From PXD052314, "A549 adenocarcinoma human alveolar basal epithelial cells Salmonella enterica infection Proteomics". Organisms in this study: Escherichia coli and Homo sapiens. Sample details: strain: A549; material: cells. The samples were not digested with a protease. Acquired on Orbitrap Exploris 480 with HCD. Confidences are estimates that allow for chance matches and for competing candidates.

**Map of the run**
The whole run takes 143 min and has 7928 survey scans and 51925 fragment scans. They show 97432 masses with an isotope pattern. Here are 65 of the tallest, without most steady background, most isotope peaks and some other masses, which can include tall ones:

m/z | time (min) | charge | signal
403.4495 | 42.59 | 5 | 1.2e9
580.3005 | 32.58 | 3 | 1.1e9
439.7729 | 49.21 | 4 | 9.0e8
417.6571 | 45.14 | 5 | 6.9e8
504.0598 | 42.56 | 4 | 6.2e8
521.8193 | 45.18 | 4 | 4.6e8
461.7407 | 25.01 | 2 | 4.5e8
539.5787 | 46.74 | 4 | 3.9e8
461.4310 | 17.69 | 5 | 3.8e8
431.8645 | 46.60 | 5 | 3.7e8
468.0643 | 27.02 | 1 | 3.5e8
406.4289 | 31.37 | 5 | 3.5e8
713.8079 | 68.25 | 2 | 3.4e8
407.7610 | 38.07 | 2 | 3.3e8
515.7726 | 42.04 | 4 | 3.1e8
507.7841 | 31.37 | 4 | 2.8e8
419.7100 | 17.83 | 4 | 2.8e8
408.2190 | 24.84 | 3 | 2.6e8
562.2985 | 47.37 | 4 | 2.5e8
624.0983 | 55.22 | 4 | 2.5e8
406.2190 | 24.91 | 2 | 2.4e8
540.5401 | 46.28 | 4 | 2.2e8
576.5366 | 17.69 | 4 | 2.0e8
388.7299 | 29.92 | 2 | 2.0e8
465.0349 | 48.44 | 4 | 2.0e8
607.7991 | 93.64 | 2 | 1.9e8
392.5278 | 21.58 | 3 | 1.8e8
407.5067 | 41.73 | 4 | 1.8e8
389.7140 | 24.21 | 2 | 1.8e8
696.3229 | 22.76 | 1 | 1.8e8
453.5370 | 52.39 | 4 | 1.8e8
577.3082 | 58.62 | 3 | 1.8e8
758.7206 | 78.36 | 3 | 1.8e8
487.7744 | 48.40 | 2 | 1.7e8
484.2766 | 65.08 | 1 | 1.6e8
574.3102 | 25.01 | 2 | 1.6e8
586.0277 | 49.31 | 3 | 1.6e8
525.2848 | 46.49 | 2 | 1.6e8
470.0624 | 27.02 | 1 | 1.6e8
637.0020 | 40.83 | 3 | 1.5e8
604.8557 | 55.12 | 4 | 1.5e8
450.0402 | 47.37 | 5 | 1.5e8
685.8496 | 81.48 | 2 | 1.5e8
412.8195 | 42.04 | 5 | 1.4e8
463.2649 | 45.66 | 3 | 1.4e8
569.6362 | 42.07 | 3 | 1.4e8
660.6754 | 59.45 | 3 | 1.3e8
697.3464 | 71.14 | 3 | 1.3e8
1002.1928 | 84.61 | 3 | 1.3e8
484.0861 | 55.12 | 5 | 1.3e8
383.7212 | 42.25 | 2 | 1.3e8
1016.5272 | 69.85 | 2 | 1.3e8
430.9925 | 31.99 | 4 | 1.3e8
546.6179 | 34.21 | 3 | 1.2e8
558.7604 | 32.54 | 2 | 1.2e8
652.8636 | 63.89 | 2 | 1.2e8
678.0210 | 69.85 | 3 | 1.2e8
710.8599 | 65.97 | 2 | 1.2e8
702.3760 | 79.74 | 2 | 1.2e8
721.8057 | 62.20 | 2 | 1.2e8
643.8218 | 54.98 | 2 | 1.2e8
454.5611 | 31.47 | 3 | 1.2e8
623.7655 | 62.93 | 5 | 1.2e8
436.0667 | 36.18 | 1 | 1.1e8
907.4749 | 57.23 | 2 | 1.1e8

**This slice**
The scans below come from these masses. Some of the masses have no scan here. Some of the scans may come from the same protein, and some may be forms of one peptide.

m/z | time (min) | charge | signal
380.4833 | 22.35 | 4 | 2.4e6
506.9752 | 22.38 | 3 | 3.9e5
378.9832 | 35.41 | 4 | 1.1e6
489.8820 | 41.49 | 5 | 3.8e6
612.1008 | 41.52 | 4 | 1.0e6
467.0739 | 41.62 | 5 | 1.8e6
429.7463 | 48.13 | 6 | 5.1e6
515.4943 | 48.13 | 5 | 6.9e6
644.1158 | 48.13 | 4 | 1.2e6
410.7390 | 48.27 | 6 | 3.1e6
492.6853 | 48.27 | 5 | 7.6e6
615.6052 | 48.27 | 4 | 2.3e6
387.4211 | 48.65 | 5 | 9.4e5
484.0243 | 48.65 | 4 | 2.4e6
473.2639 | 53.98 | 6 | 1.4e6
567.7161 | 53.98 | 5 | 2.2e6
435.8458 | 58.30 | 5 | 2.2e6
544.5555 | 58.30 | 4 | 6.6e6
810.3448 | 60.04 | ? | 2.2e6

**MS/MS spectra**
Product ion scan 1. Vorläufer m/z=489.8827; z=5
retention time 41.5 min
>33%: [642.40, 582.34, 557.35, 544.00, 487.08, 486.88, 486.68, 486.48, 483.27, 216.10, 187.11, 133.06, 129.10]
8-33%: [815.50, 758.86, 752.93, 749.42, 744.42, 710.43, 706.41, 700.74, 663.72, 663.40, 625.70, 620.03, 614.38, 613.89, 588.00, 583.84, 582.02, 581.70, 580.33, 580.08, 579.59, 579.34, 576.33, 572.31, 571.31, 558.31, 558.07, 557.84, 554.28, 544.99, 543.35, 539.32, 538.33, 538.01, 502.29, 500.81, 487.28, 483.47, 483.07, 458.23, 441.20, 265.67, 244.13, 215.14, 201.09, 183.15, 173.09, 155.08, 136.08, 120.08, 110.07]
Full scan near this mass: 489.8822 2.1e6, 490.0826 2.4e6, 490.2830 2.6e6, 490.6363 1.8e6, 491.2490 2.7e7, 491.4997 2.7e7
Top hit: KAEEILEKGLKVREYELRKN
ID confidence: 90%
Source protein: Large ribosomal subunit protein uL5 (RPL11, P62913)
Fragment assignments:
m/z 133.06: y_1
m/z 136.08: immonium Y
m/z 244.13: y_2-NH3
m/z 265.67: y_4++
m/z 441.20: b_4-NH3
m/z 458.23: b_4
m/z 486.48: precursor-NH3^5
m/z 486.68: precursor-NH3^5 iso1
m/z 486.88: precursor-NH3^5 iso2
m/z 487.08: precursor-NH3^5 iso3
m/z 502.29: y_12+++
m/z 544.99: y_13+++
m/z 554.28: b_5-NH3
m/z 571.31: b_5
m/z 588.00: y_14+++
m/z 625.70: y_15+++
m/z 663.40: y_16+++
m/z 706.41: y_17+++
m/z 744.42: y_12-NH3++
m/z 749.42: y_18+++
m/z 752.93: y_12++

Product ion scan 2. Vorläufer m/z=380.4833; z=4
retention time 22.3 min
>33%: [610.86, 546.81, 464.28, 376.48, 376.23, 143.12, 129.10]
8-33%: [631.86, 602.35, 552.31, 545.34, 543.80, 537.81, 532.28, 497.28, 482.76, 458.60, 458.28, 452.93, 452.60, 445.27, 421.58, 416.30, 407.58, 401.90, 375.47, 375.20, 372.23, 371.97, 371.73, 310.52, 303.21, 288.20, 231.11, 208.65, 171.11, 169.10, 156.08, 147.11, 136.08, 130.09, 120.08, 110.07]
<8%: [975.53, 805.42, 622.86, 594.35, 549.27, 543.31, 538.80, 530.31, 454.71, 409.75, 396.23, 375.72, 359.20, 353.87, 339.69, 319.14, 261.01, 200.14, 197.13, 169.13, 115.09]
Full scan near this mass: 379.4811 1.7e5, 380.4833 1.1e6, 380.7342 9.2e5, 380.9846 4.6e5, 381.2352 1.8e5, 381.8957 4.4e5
Top hit: KGLKVREYELRK
ID confidence: 99%
Source protein: Large ribosomal subunit protein uL5 (RPL11, P62913)
Fragment assignments:
m/z 129.10: y_1-H2O
m/z 130.09: y_1-NH3
m/z 136.08: immonium Y
m/z 143.12: GL-CO internal
m/z 147.11: y_1
m/z 169.10: b_2-NH3
m/z 171.11: GL internal
m/z 200.14: y_3-NH3++
m/z 208.65: y_3++
m/z 303.21: y_2
m/z 376.23: precursor-NH3++++
m/z 376.48: precursor-NH3++++ iso1
m/z 407.58: y_9+++
m/z 416.30: y_3
m/z 445.27: y_10+++
m/z 458.28: b_11+++
m/z 464.28: y_11+++
m/z 497.28: y_7++
m/z 537.81: y_8-H2O++
m/z 543.31: b_9-H2O++
m/z 543.80: b_9-NH3++
m/z 545.34: y_4
m/z 546.81: y_8++
m/z 552.31: b_9++
m/z 602.35: y_9-NH3++
m/z 610.86: y_9++
m/z 975.53: y_7-H2O

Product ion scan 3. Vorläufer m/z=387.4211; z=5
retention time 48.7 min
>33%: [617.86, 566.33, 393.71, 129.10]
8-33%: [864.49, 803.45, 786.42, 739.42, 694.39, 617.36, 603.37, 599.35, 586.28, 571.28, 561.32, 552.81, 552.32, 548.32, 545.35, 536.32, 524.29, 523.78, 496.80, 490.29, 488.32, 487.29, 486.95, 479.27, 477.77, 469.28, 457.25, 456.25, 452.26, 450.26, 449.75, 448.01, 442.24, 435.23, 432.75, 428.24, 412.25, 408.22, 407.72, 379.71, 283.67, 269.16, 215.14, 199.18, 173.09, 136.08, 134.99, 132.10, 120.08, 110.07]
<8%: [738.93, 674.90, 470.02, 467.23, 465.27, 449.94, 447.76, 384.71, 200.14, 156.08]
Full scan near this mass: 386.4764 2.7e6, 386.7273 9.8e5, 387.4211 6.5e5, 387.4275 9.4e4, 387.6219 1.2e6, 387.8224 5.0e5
Top hit: GAKAEEILEKGLKVREY
ID confidence: 99%
Source protein: Large ribosomal subunit protein uL5 (RPL11, P62913)
Fragment assignments:
m/z 120.08: b_3-H2O++
m/z 136.08: immonium Y
m/z 412.25: y_10+++
m/z 432.75: y_7++
m/z 449.94: y_11+++
m/z 467.23: y_3
m/z 496.80: y_8++
m/z 552.32: y_9-H2O++
m/z 552.81: y_9-NH3++
m/z 561.32: y_9++
m/z 586.28: b_6
m/z 617.86: y_10++
m/z 694.39: y_5
m/z 738.93: y_12++
m/z 739.42: y_12++ iso1
m/z 803.45: y_13++
m/z 864.49: y_7

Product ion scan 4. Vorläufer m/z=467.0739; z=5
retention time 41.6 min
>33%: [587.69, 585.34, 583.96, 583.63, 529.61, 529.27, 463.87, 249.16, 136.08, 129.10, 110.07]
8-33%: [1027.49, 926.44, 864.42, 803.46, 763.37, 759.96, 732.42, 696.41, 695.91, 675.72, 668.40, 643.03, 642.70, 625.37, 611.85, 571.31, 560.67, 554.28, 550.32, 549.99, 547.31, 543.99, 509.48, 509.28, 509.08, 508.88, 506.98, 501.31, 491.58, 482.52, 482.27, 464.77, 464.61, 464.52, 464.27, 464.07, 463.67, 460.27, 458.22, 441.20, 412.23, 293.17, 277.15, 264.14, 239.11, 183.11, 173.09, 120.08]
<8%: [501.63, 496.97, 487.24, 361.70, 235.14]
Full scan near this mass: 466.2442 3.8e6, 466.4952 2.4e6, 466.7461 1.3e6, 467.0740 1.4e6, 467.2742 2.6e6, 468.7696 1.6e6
Compared with scan 1, the neutral mass is about 114.04 Da lighter. The peaks in common include that scan's b_4 and b_5. Moved by the same mass, divided by the ion's charge: that scan's y_12++ to 695.91 (y_11++ here), y_12+++ to 464.27 (y_11+++ here), y_13+++ to 506.98 (y_12+++ here), y_14+++ to 549.99 (y_13+++ here), y_15+++ to 587.69 (y_14+++ here).
Top hit: KAEEILEKGLKVREYELRK
ID confidence: 90%
Source protein: Large ribosomal subunit protein uL5 (RPL11, P62913)
Fragment assignments:
m/z 129.10: y_1-H2O
m/z 136.08: immonium Y
m/z 183.11: b_2-NH3
m/z 277.15: b_5-H2O++
m/z 441.20: b_4-NH3
m/z 458.22: b_4
m/z 463.67: precursor-NH3^5
m/z 463.87: precursor-NH3^5 iso1
m/z 464.07: precursor-NH3^5 iso2
m/z 464.27: y_11+++
m/z 506.98: y_12+++
m/z 547.31: b_10-H2O++
m/z 549.99: y_13+++
m/z 550.32: y_13+++ iso1
m/z 554.28: b_5-NH3
m/z 571.31: b_5
m/z 587.69: y_14+++
m/z 611.85: b_11-NH3++
m/z 625.37: y_15+++
m/z 668.40: y_16+++
m/z 695.91: y_11++
m/z 696.41: y_11++ iso1
m/z 759.96: y_12++

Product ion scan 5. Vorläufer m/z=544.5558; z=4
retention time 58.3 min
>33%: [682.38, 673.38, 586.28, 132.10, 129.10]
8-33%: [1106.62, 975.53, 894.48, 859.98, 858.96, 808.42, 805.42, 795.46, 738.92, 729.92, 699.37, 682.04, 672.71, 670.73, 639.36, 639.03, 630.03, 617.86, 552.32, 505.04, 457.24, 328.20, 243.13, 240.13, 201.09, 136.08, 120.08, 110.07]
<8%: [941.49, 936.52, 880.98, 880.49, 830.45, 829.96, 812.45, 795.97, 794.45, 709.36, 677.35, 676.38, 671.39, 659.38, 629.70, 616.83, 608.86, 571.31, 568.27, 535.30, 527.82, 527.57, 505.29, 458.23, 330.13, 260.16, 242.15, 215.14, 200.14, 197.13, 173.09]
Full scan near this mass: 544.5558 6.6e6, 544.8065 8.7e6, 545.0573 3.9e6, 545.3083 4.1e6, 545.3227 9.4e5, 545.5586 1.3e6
Relative to scan 3, this peptide measures about 242.12 Da heavier. The peaks in common include scan 3's b_6. Moved by the same mass, divided by the ion's charge: that scan's y_3 to 709.36 (y_5 here), y_5 to 936.52 (y_7 here), y_7 to 1106.62 (y_9 here), y_8++ to 617.86 (y_10++ here), y_9++ to 682.38 (y_11++ here).
Top hit: GAKAEEILEKGLKVREYEL
ID confidence: 99%
Source protein: Large ribosomal subunit protein uL5 (RPL11, P62913)
Fragment assignments:
m/z 120.08: b_3-H2O++
m/z 132.10: y_1
m/z 136.08: immonium Y
m/z 173.09: AE-CO internal
m/z 200.14: AK internal
m/z 201.09: AE internal
m/z 240.13: b_3-NH3
m/z 243.13: y_2-H2O
m/z 328.20: b_4
m/z 330.13: AEE internal
m/z 457.24: b_5
m/z 458.23: KAEE internal
m/z 535.30: b_10++
m/z 568.27: b_6-H2O
m/z 586.28: b_6
m/z 608.86: y_10-H2O++
m/z 617.86: y_10++
m/z 639.03: b_17+++
m/z 639.36: b_17+++ iso1
m/z 673.38: y_11-H2O++
m/z 682.04: b_18+++
m/z 682.38: y_11++
m/z 699.37: b_7
m/z 709.36: y_5
m/z 729.92: y_12-H2O++
m/z 738.92: y_12++
m/z 794.45: b_8-H2O
m/z 795.46: y_13++
m/z 808.42: y_6
m/z 812.45: b_8
m/z 859.98: y_14++
m/z 936.52: y_7
m/z 941.49: b_9
m/z 1106.62: y_9

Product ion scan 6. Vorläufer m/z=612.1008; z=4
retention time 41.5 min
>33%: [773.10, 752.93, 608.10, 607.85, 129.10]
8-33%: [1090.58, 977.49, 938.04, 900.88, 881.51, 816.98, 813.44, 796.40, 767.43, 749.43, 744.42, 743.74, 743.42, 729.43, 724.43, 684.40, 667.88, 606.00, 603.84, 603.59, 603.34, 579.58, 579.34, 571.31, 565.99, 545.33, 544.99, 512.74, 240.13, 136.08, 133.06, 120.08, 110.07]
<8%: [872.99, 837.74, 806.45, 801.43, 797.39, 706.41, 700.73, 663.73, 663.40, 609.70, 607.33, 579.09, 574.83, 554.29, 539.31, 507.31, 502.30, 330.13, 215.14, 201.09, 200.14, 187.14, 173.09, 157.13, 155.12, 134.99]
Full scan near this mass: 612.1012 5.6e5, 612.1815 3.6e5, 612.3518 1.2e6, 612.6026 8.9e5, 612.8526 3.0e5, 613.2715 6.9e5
The same neutral mass as scan 1, in a different charge state and at about the same time. The peaks in common include scan 1's b_5, y_1, y_12++, y_12+++, y_13+++, y_16+++, y_17+++ and y_18+++.
Top hit: KAEEILEKGLKVREYELRKN
ID confidence: 99%
Source protein: Large ribosomal subunit protein uL5 (RPL11, P62913)
Fragment assignments:
m/z 133.06: y_1
m/z 136.08: immonium Y
m/z 173.09: AE-CO internal
m/z 200.14: b_2
m/z 201.09: AE internal
m/z 330.13: AEE internal
m/z 502.30: y_12+++
m/z 544.99: y_13+++
m/z 545.33: y_13+++ iso1
m/z 554.29: y_8++
m/z 571.31: b_5
m/z 603.84: y_9++
m/z 607.85: precursor-NH3++++
m/z 608.10: precursor-NH3++++ iso1
m/z 663.40: y_16+++
m/z 667.88: y_10++
m/z 684.40: b_6
m/z 706.41: y_17+++
m/z 724.43: y_11++
m/z 744.42: y_12-NH3++
m/z 749.43: y_18+++
m/z 752.93: y_12++
m/z 773.10: y_19+++
m/z 796.40: b_7-NH3
m/z 813.44: b_7
m/z 816.98: y_13++
m/z 872.99: y_14-NH3++
m/z 881.51: y_14++
m/z 938.04: y_15++
m/z 1090.58: y_8-NH3

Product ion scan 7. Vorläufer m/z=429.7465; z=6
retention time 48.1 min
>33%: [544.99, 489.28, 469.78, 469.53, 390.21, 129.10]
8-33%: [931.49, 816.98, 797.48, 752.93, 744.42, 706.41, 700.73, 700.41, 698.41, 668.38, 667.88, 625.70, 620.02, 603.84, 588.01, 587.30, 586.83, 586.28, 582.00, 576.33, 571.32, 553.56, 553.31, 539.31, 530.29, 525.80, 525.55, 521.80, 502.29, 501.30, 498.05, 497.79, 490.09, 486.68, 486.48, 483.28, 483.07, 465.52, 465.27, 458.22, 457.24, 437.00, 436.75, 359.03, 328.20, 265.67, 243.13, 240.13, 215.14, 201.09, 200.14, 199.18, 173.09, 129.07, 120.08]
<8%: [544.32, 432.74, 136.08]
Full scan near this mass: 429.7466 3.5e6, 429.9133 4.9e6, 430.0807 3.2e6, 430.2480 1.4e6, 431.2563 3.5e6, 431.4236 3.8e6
Relative to scan 1, the neutral mass is about 128.06 Da heavier. Recurring here: scan 1's y_4++, y_12++, y_12+++, y_13+++, y_14+++, y_15+++ and y_17+++. Moved by the same mass: that scan's b_4 to 586.28 (b_6 here).
Top hit: GAKAEEILEKGLKVREYELRKN
ID confidence: 99%
Source protein: Large ribosomal subunit protein uL5 (RPL11, P62913)
Fragment assignments:
m/z 120.08: b_3-H2O++
m/z 129.07: b_2
m/z 136.08: immonium Y
m/z 240.13: b_3-NH3
m/z 265.67: y_4++
m/z 328.20: b_4
m/z 457.24: b_5
m/z 458.22: KAEE internal
m/z 483.28: y_11+++
m/z 502.29: y_12+++
m/z 544.99: y_13+++
m/z 586.28: b_6
m/z 588.01: y_14+++
m/z 603.84: y_9++
m/z 625.70: y_15+++
m/z 667.88: y_10++
m/z 706.41: y_17+++
m/z 744.42: y_12-NH3++
m/z 752.93: y_12++
m/z 816.98: y_13++

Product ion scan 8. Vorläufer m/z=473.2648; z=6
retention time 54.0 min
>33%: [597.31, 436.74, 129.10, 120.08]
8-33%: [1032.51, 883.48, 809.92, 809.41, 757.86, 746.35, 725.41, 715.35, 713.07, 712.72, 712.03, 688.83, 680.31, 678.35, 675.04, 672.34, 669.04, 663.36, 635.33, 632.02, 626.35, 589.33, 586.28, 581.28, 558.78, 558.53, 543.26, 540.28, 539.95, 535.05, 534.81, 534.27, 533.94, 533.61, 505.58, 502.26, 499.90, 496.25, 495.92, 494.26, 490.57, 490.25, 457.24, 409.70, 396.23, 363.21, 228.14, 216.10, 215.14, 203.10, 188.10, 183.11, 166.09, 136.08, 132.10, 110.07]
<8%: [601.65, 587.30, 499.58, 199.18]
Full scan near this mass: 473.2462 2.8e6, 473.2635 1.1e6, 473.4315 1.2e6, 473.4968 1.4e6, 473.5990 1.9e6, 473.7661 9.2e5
Relative to scan 7, this peptide measures about 261.11 Da heavier. Shared peaks include scan 7's b_5 and b_6. Shifted by that mass, divided by the ion's charge: that scan's y_4++ to 396.23 (y_6++ here), y_12++ to 883.48 (y_14++ here), y_12+++ to 589.33 (y_14+++ here), y_13+++ to 632.02 (y_15+++ here), y_14+++ to 675.04 (y_16+++ here).
Top hit: GAKAEEILEKGLKVREYELRKNNF
ID confidence: 90%
Source protein: Large ribosomal subunit protein uL5 (RPL11, P62913)
Fragment assignments:
m/z 136.08: immonium Y
m/z 166.09: y_1
m/z 396.23: y_6++
m/z 457.24: b_5
m/z 586.28: b_6
m/z 589.33: y_14+++
m/z 632.02: y_15+++
m/z 675.04: y_16+++
m/z 883.48: y_14++

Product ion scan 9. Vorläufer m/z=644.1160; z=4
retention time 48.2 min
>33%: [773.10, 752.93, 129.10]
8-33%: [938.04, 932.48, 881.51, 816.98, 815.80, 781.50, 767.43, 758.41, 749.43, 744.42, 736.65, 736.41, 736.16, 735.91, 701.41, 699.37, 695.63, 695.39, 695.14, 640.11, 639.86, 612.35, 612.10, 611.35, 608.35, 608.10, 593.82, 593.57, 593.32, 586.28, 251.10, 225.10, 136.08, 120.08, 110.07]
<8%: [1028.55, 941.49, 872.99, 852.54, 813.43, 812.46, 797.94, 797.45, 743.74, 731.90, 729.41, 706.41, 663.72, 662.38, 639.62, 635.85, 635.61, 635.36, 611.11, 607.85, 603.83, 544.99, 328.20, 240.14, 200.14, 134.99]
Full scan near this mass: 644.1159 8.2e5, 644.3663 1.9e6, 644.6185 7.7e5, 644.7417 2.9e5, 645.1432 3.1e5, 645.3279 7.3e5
Same neutral mass as scan 7, at another charge and at about the same time. The peaks in common include scan 7's b_4, b_6, y_9++, y_12++, y_13++, y_13+++ and y_17+++.
Top hit: GAKAEEILEKGLKVREYELRKN
ID confidence: 90%
Source protein: Large ribosomal subunit protein uL5 (RPL11, P62913)
Fragment assignments:
m/z 120.08: b_3-H2O++
m/z 136.08: immonium Y
m/z 240.14: b_3-NH3
m/z 328.20: b_4
m/z 544.99: y_13+++
m/z 586.28: b_6
m/z 603.83: y_9++
m/z 611.35: b_12-H2O++
m/z 612.10: y_20++++
m/z 612.35: y_20++++ iso1
m/z 639.62: precursor-H2O++++
m/z 639.86: precursor-NH3++++
m/z 640.11: precursor-NH3++++ iso1
m/z 699.37: b_7
m/z 706.41: y_17+++
m/z 744.42: y_12-NH3++
m/z 749.43: y_18+++
m/z 752.93: y_12++
m/z 773.10: y_19+++
m/z 812.46: b_8
m/z 815.80: y_20+++
m/z 816.98: y_13++
m/z 872.99: y_14-NH3++
m/z 881.51: y_14++
m/z 938.04: y_15++
m/z 941.49: b_9

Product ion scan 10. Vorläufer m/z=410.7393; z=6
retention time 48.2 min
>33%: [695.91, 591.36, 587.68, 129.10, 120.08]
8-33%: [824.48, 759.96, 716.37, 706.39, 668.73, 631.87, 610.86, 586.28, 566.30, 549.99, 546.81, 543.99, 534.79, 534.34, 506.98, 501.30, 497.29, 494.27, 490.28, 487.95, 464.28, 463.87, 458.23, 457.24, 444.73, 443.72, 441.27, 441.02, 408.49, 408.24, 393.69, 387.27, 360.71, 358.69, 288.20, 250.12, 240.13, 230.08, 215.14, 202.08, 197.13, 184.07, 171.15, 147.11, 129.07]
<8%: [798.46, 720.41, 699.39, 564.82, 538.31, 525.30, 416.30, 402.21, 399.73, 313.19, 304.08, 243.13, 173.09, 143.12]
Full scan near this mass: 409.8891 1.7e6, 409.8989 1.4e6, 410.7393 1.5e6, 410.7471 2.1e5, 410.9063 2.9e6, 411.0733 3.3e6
Compared with scan 9, this peptide measures about 114.04 Da lighter. Shared peaks include scan 9's b_6. Shifted by that mass, divided by the ion's charge: that scan's y_9++ to 546.81 (y_8++ here), y_12++ to 695.91 (y_11++ here), y_13++ to 759.96 (y_12++ here), y_13+++ to 506.98 (y_12+++ here), y_14++ to 824.48 (y_13++ here).
Top hit: GAKAEEILEKGLKVREYELRK
ID confidence: 99%
Source protein: Large ribosomal subunit protein uL5 (RPL11, P62913)
Fragment assignments:
m/z 120.08: b_3-H2O++
m/z 129.07: b_2
m/z 129.10: y_1-H2O
m/z 147.11: y_1
m/z 240.13: b_3-NH3
m/z 416.30: y_3
m/z 457.24: b_5
m/z 458.23: KAEE internal
m/z 464.28: y_11+++
m/z 506.98: y_12+++
m/z 546.81: y_8++
m/z 549.99: y_13+++
m/z 586.28: b_6
m/z 587.68: y_14+++
m/z 610.86: y_9++
m/z 695.91: y_11++
m/z 759.96: y_12++
m/z 824.48: y_13++

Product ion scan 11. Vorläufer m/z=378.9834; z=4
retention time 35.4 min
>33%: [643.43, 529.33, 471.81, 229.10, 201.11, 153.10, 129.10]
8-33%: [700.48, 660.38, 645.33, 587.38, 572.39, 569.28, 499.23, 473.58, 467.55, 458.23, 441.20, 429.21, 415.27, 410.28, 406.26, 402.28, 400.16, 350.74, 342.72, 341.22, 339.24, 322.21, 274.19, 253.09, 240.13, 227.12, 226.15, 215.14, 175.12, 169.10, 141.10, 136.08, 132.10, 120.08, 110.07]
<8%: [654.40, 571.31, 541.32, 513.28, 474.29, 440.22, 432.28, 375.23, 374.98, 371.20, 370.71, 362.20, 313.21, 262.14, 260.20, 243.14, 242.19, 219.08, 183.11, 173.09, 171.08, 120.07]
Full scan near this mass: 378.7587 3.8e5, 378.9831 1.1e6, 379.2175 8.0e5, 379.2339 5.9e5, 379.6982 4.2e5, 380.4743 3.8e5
Against scan 4, the neutral mass is about 818.43 Da lighter. The peaks in common include scan 4's b_4 and b_5. Moved by the same mass, divided by the ion's charge: that scan's y_12++ to 350.74 (y_6++ here).
Top hit: KAEEILEKGLKVR
ID confidence: 99%
Source protein: Large ribosomal subunit protein uL5 (RPL11, P62913)
Fragment assignments:
m/z 175.12: y_1
m/z 183.11: b_2-NH3
m/z 274.19: y_2
m/z 350.74: y_6++
m/z 402.28: y_3
m/z 406.26: y_7-H2O++
m/z 415.27: y_7++
m/z 440.22: b_4-H2O
m/z 441.20: b_4-NH3
m/z 458.23: b_4
m/z 471.81: y_8++
m/z 571.31: b_5
m/z 572.39: y_5
m/z 700.48: y_6

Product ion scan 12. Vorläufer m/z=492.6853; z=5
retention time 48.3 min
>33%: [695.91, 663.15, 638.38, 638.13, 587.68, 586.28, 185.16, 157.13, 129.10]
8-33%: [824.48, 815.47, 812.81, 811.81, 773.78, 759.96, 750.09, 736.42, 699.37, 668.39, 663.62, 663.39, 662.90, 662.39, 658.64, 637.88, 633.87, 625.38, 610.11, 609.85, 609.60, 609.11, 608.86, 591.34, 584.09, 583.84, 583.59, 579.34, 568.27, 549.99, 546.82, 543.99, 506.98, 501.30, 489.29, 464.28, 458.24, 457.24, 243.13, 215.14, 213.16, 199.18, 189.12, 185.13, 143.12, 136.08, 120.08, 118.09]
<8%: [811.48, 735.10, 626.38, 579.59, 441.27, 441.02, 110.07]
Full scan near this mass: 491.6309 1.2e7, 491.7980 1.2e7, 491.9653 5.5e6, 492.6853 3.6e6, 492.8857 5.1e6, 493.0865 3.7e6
Same neutral mass as scan 10, in a different charge state and at about the same time. Recurring here: that scan's y_8++, y_11++, y_11+++, y_12++, y_12+++, y_13++, y_13+++ and y_14+++.
Top hit: GAKAEEILEKGLKVREYELRK
ID confidence: 90%
Source protein: Large ribosomal subunit protein uL5 (RPL11, P62913)
Fragment assignments:
m/z 120.08: b_3-H2O++
m/z 129.10: y_1-H2O
m/z 136.08: immonium Y
m/z 457.24: b_5
m/z 464.28: y_11+++
m/z 489.29: precursor-NH3^5
m/z 506.98: y_12+++
m/z 546.82: y_8++
m/z 549.99: y_13+++
m/z 568.27: b_6-H2O
m/z 586.28: b_6
m/z 587.68: y_14+++
m/z 625.38: y_15+++
m/z 668.39: y_16+++
m/z 695.91: y_11++
m/z 699.37: b_7
m/z 759.96: y_12++
m/z 824.48: y_13++

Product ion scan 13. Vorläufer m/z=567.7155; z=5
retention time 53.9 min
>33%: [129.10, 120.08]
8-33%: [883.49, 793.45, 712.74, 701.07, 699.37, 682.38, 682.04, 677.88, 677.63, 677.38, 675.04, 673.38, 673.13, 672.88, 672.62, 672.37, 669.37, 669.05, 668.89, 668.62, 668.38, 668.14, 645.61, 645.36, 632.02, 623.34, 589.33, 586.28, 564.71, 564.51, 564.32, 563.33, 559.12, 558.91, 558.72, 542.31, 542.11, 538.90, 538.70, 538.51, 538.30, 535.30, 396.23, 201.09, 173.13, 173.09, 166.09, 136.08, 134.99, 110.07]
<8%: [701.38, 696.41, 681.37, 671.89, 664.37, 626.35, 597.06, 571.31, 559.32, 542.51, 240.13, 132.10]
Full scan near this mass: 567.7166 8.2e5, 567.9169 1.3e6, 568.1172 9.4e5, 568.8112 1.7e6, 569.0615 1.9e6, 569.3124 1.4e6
The same neutral mass as scan 8, at another charge and at about the same time. Shared peaks include that scan's b_6, y_1, y_6++, y_14++, y_14+++, y_15+++ and y_16+++.
Top hit: GAKAEEILEKGLKVREYELRKNNF
ID confidence: 90%
Source protein: Large ribosomal subunit protein uL5 (RPL11, P62913)
Fragment assignments:
m/z 120.08: b_3-H2O++
m/z 136.08: immonium Y
m/z 166.09: y_1
m/z 240.13: b_3-NH3
m/z 396.23: y_6++
m/z 535.30: b_10++
m/z 542.11: y_22^5
m/z 542.31: y_22^5 iso1
m/z 542.51: y_22^5 iso2
m/z 564.32: precursor-NH3^5
m/z 564.51: precursor-NH3^5 iso1
m/z 564.71: precursor-NH3^5 iso2
m/z 586.28: b_6
m/z 589.33: y_14+++
m/z 632.02: y_15+++
m/z 675.04: y_16+++
m/z 681.37: b_7-H2O
m/z 682.04: b_18+++
m/z 682.38: b_18+++ iso1
m/z 699.37: b_7
m/z 712.74: y_17+++
m/z 793.45: y_19+++
m/z 883.49: y_14++

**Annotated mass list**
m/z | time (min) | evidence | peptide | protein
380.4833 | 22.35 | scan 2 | KGLKVREYELRK | RPL11
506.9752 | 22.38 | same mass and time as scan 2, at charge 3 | KGLKVREYELRK | RPL11
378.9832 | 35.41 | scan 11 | KAEEILEKGLKVR | RPL11
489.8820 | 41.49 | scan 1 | KAEEILEKGLKVREYELRKN | RPL11
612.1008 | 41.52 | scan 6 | KAEEILEKGLKVREYELRKN | RPL11
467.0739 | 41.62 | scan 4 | KAEEILEKGLKVREYELRK | RPL11
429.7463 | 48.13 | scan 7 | GAKAEEILEKGLKVREYELRKN | RPL11
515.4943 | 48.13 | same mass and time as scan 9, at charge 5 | GAKAEEILEKGLKVREYELRKN | RPL11
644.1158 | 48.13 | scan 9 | GAKAEEILEKGLKVREYELRKN | RPL11
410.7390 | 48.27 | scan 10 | GAKAEEILEKGLKVREYELRK | RPL11
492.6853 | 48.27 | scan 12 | GAKAEEILEKGLKVREYELRK | RPL11
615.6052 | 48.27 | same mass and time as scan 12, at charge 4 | GAKAEEILEKGLKVREYELRK | RPL11
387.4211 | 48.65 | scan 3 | GAKAEEILEKGLKVREY | RPL11
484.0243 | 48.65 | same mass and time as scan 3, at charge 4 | GAKAEEILEKGLKVREY | RPL11
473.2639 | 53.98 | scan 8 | GAKAEEILEKGLKVREYELRKNNF | RPL11
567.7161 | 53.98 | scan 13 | GAKAEEILEKGLKVREYELRKNNF | RPL11
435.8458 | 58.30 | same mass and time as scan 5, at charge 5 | GAKAEEILEKGLKVREYEL | RPL11
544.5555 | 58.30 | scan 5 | GAKAEEILEKGLKVREYEL | RPL11
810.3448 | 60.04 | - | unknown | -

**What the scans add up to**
- Scans 1, 2, 3, 4, 5, 6, 7, 8, 9, 10, 11, 12 and 13: 9 peptides of Large ribosomal subunit protein uL5 (RPL11, P62913). These scans cover residues 76-99 of its 178 residues.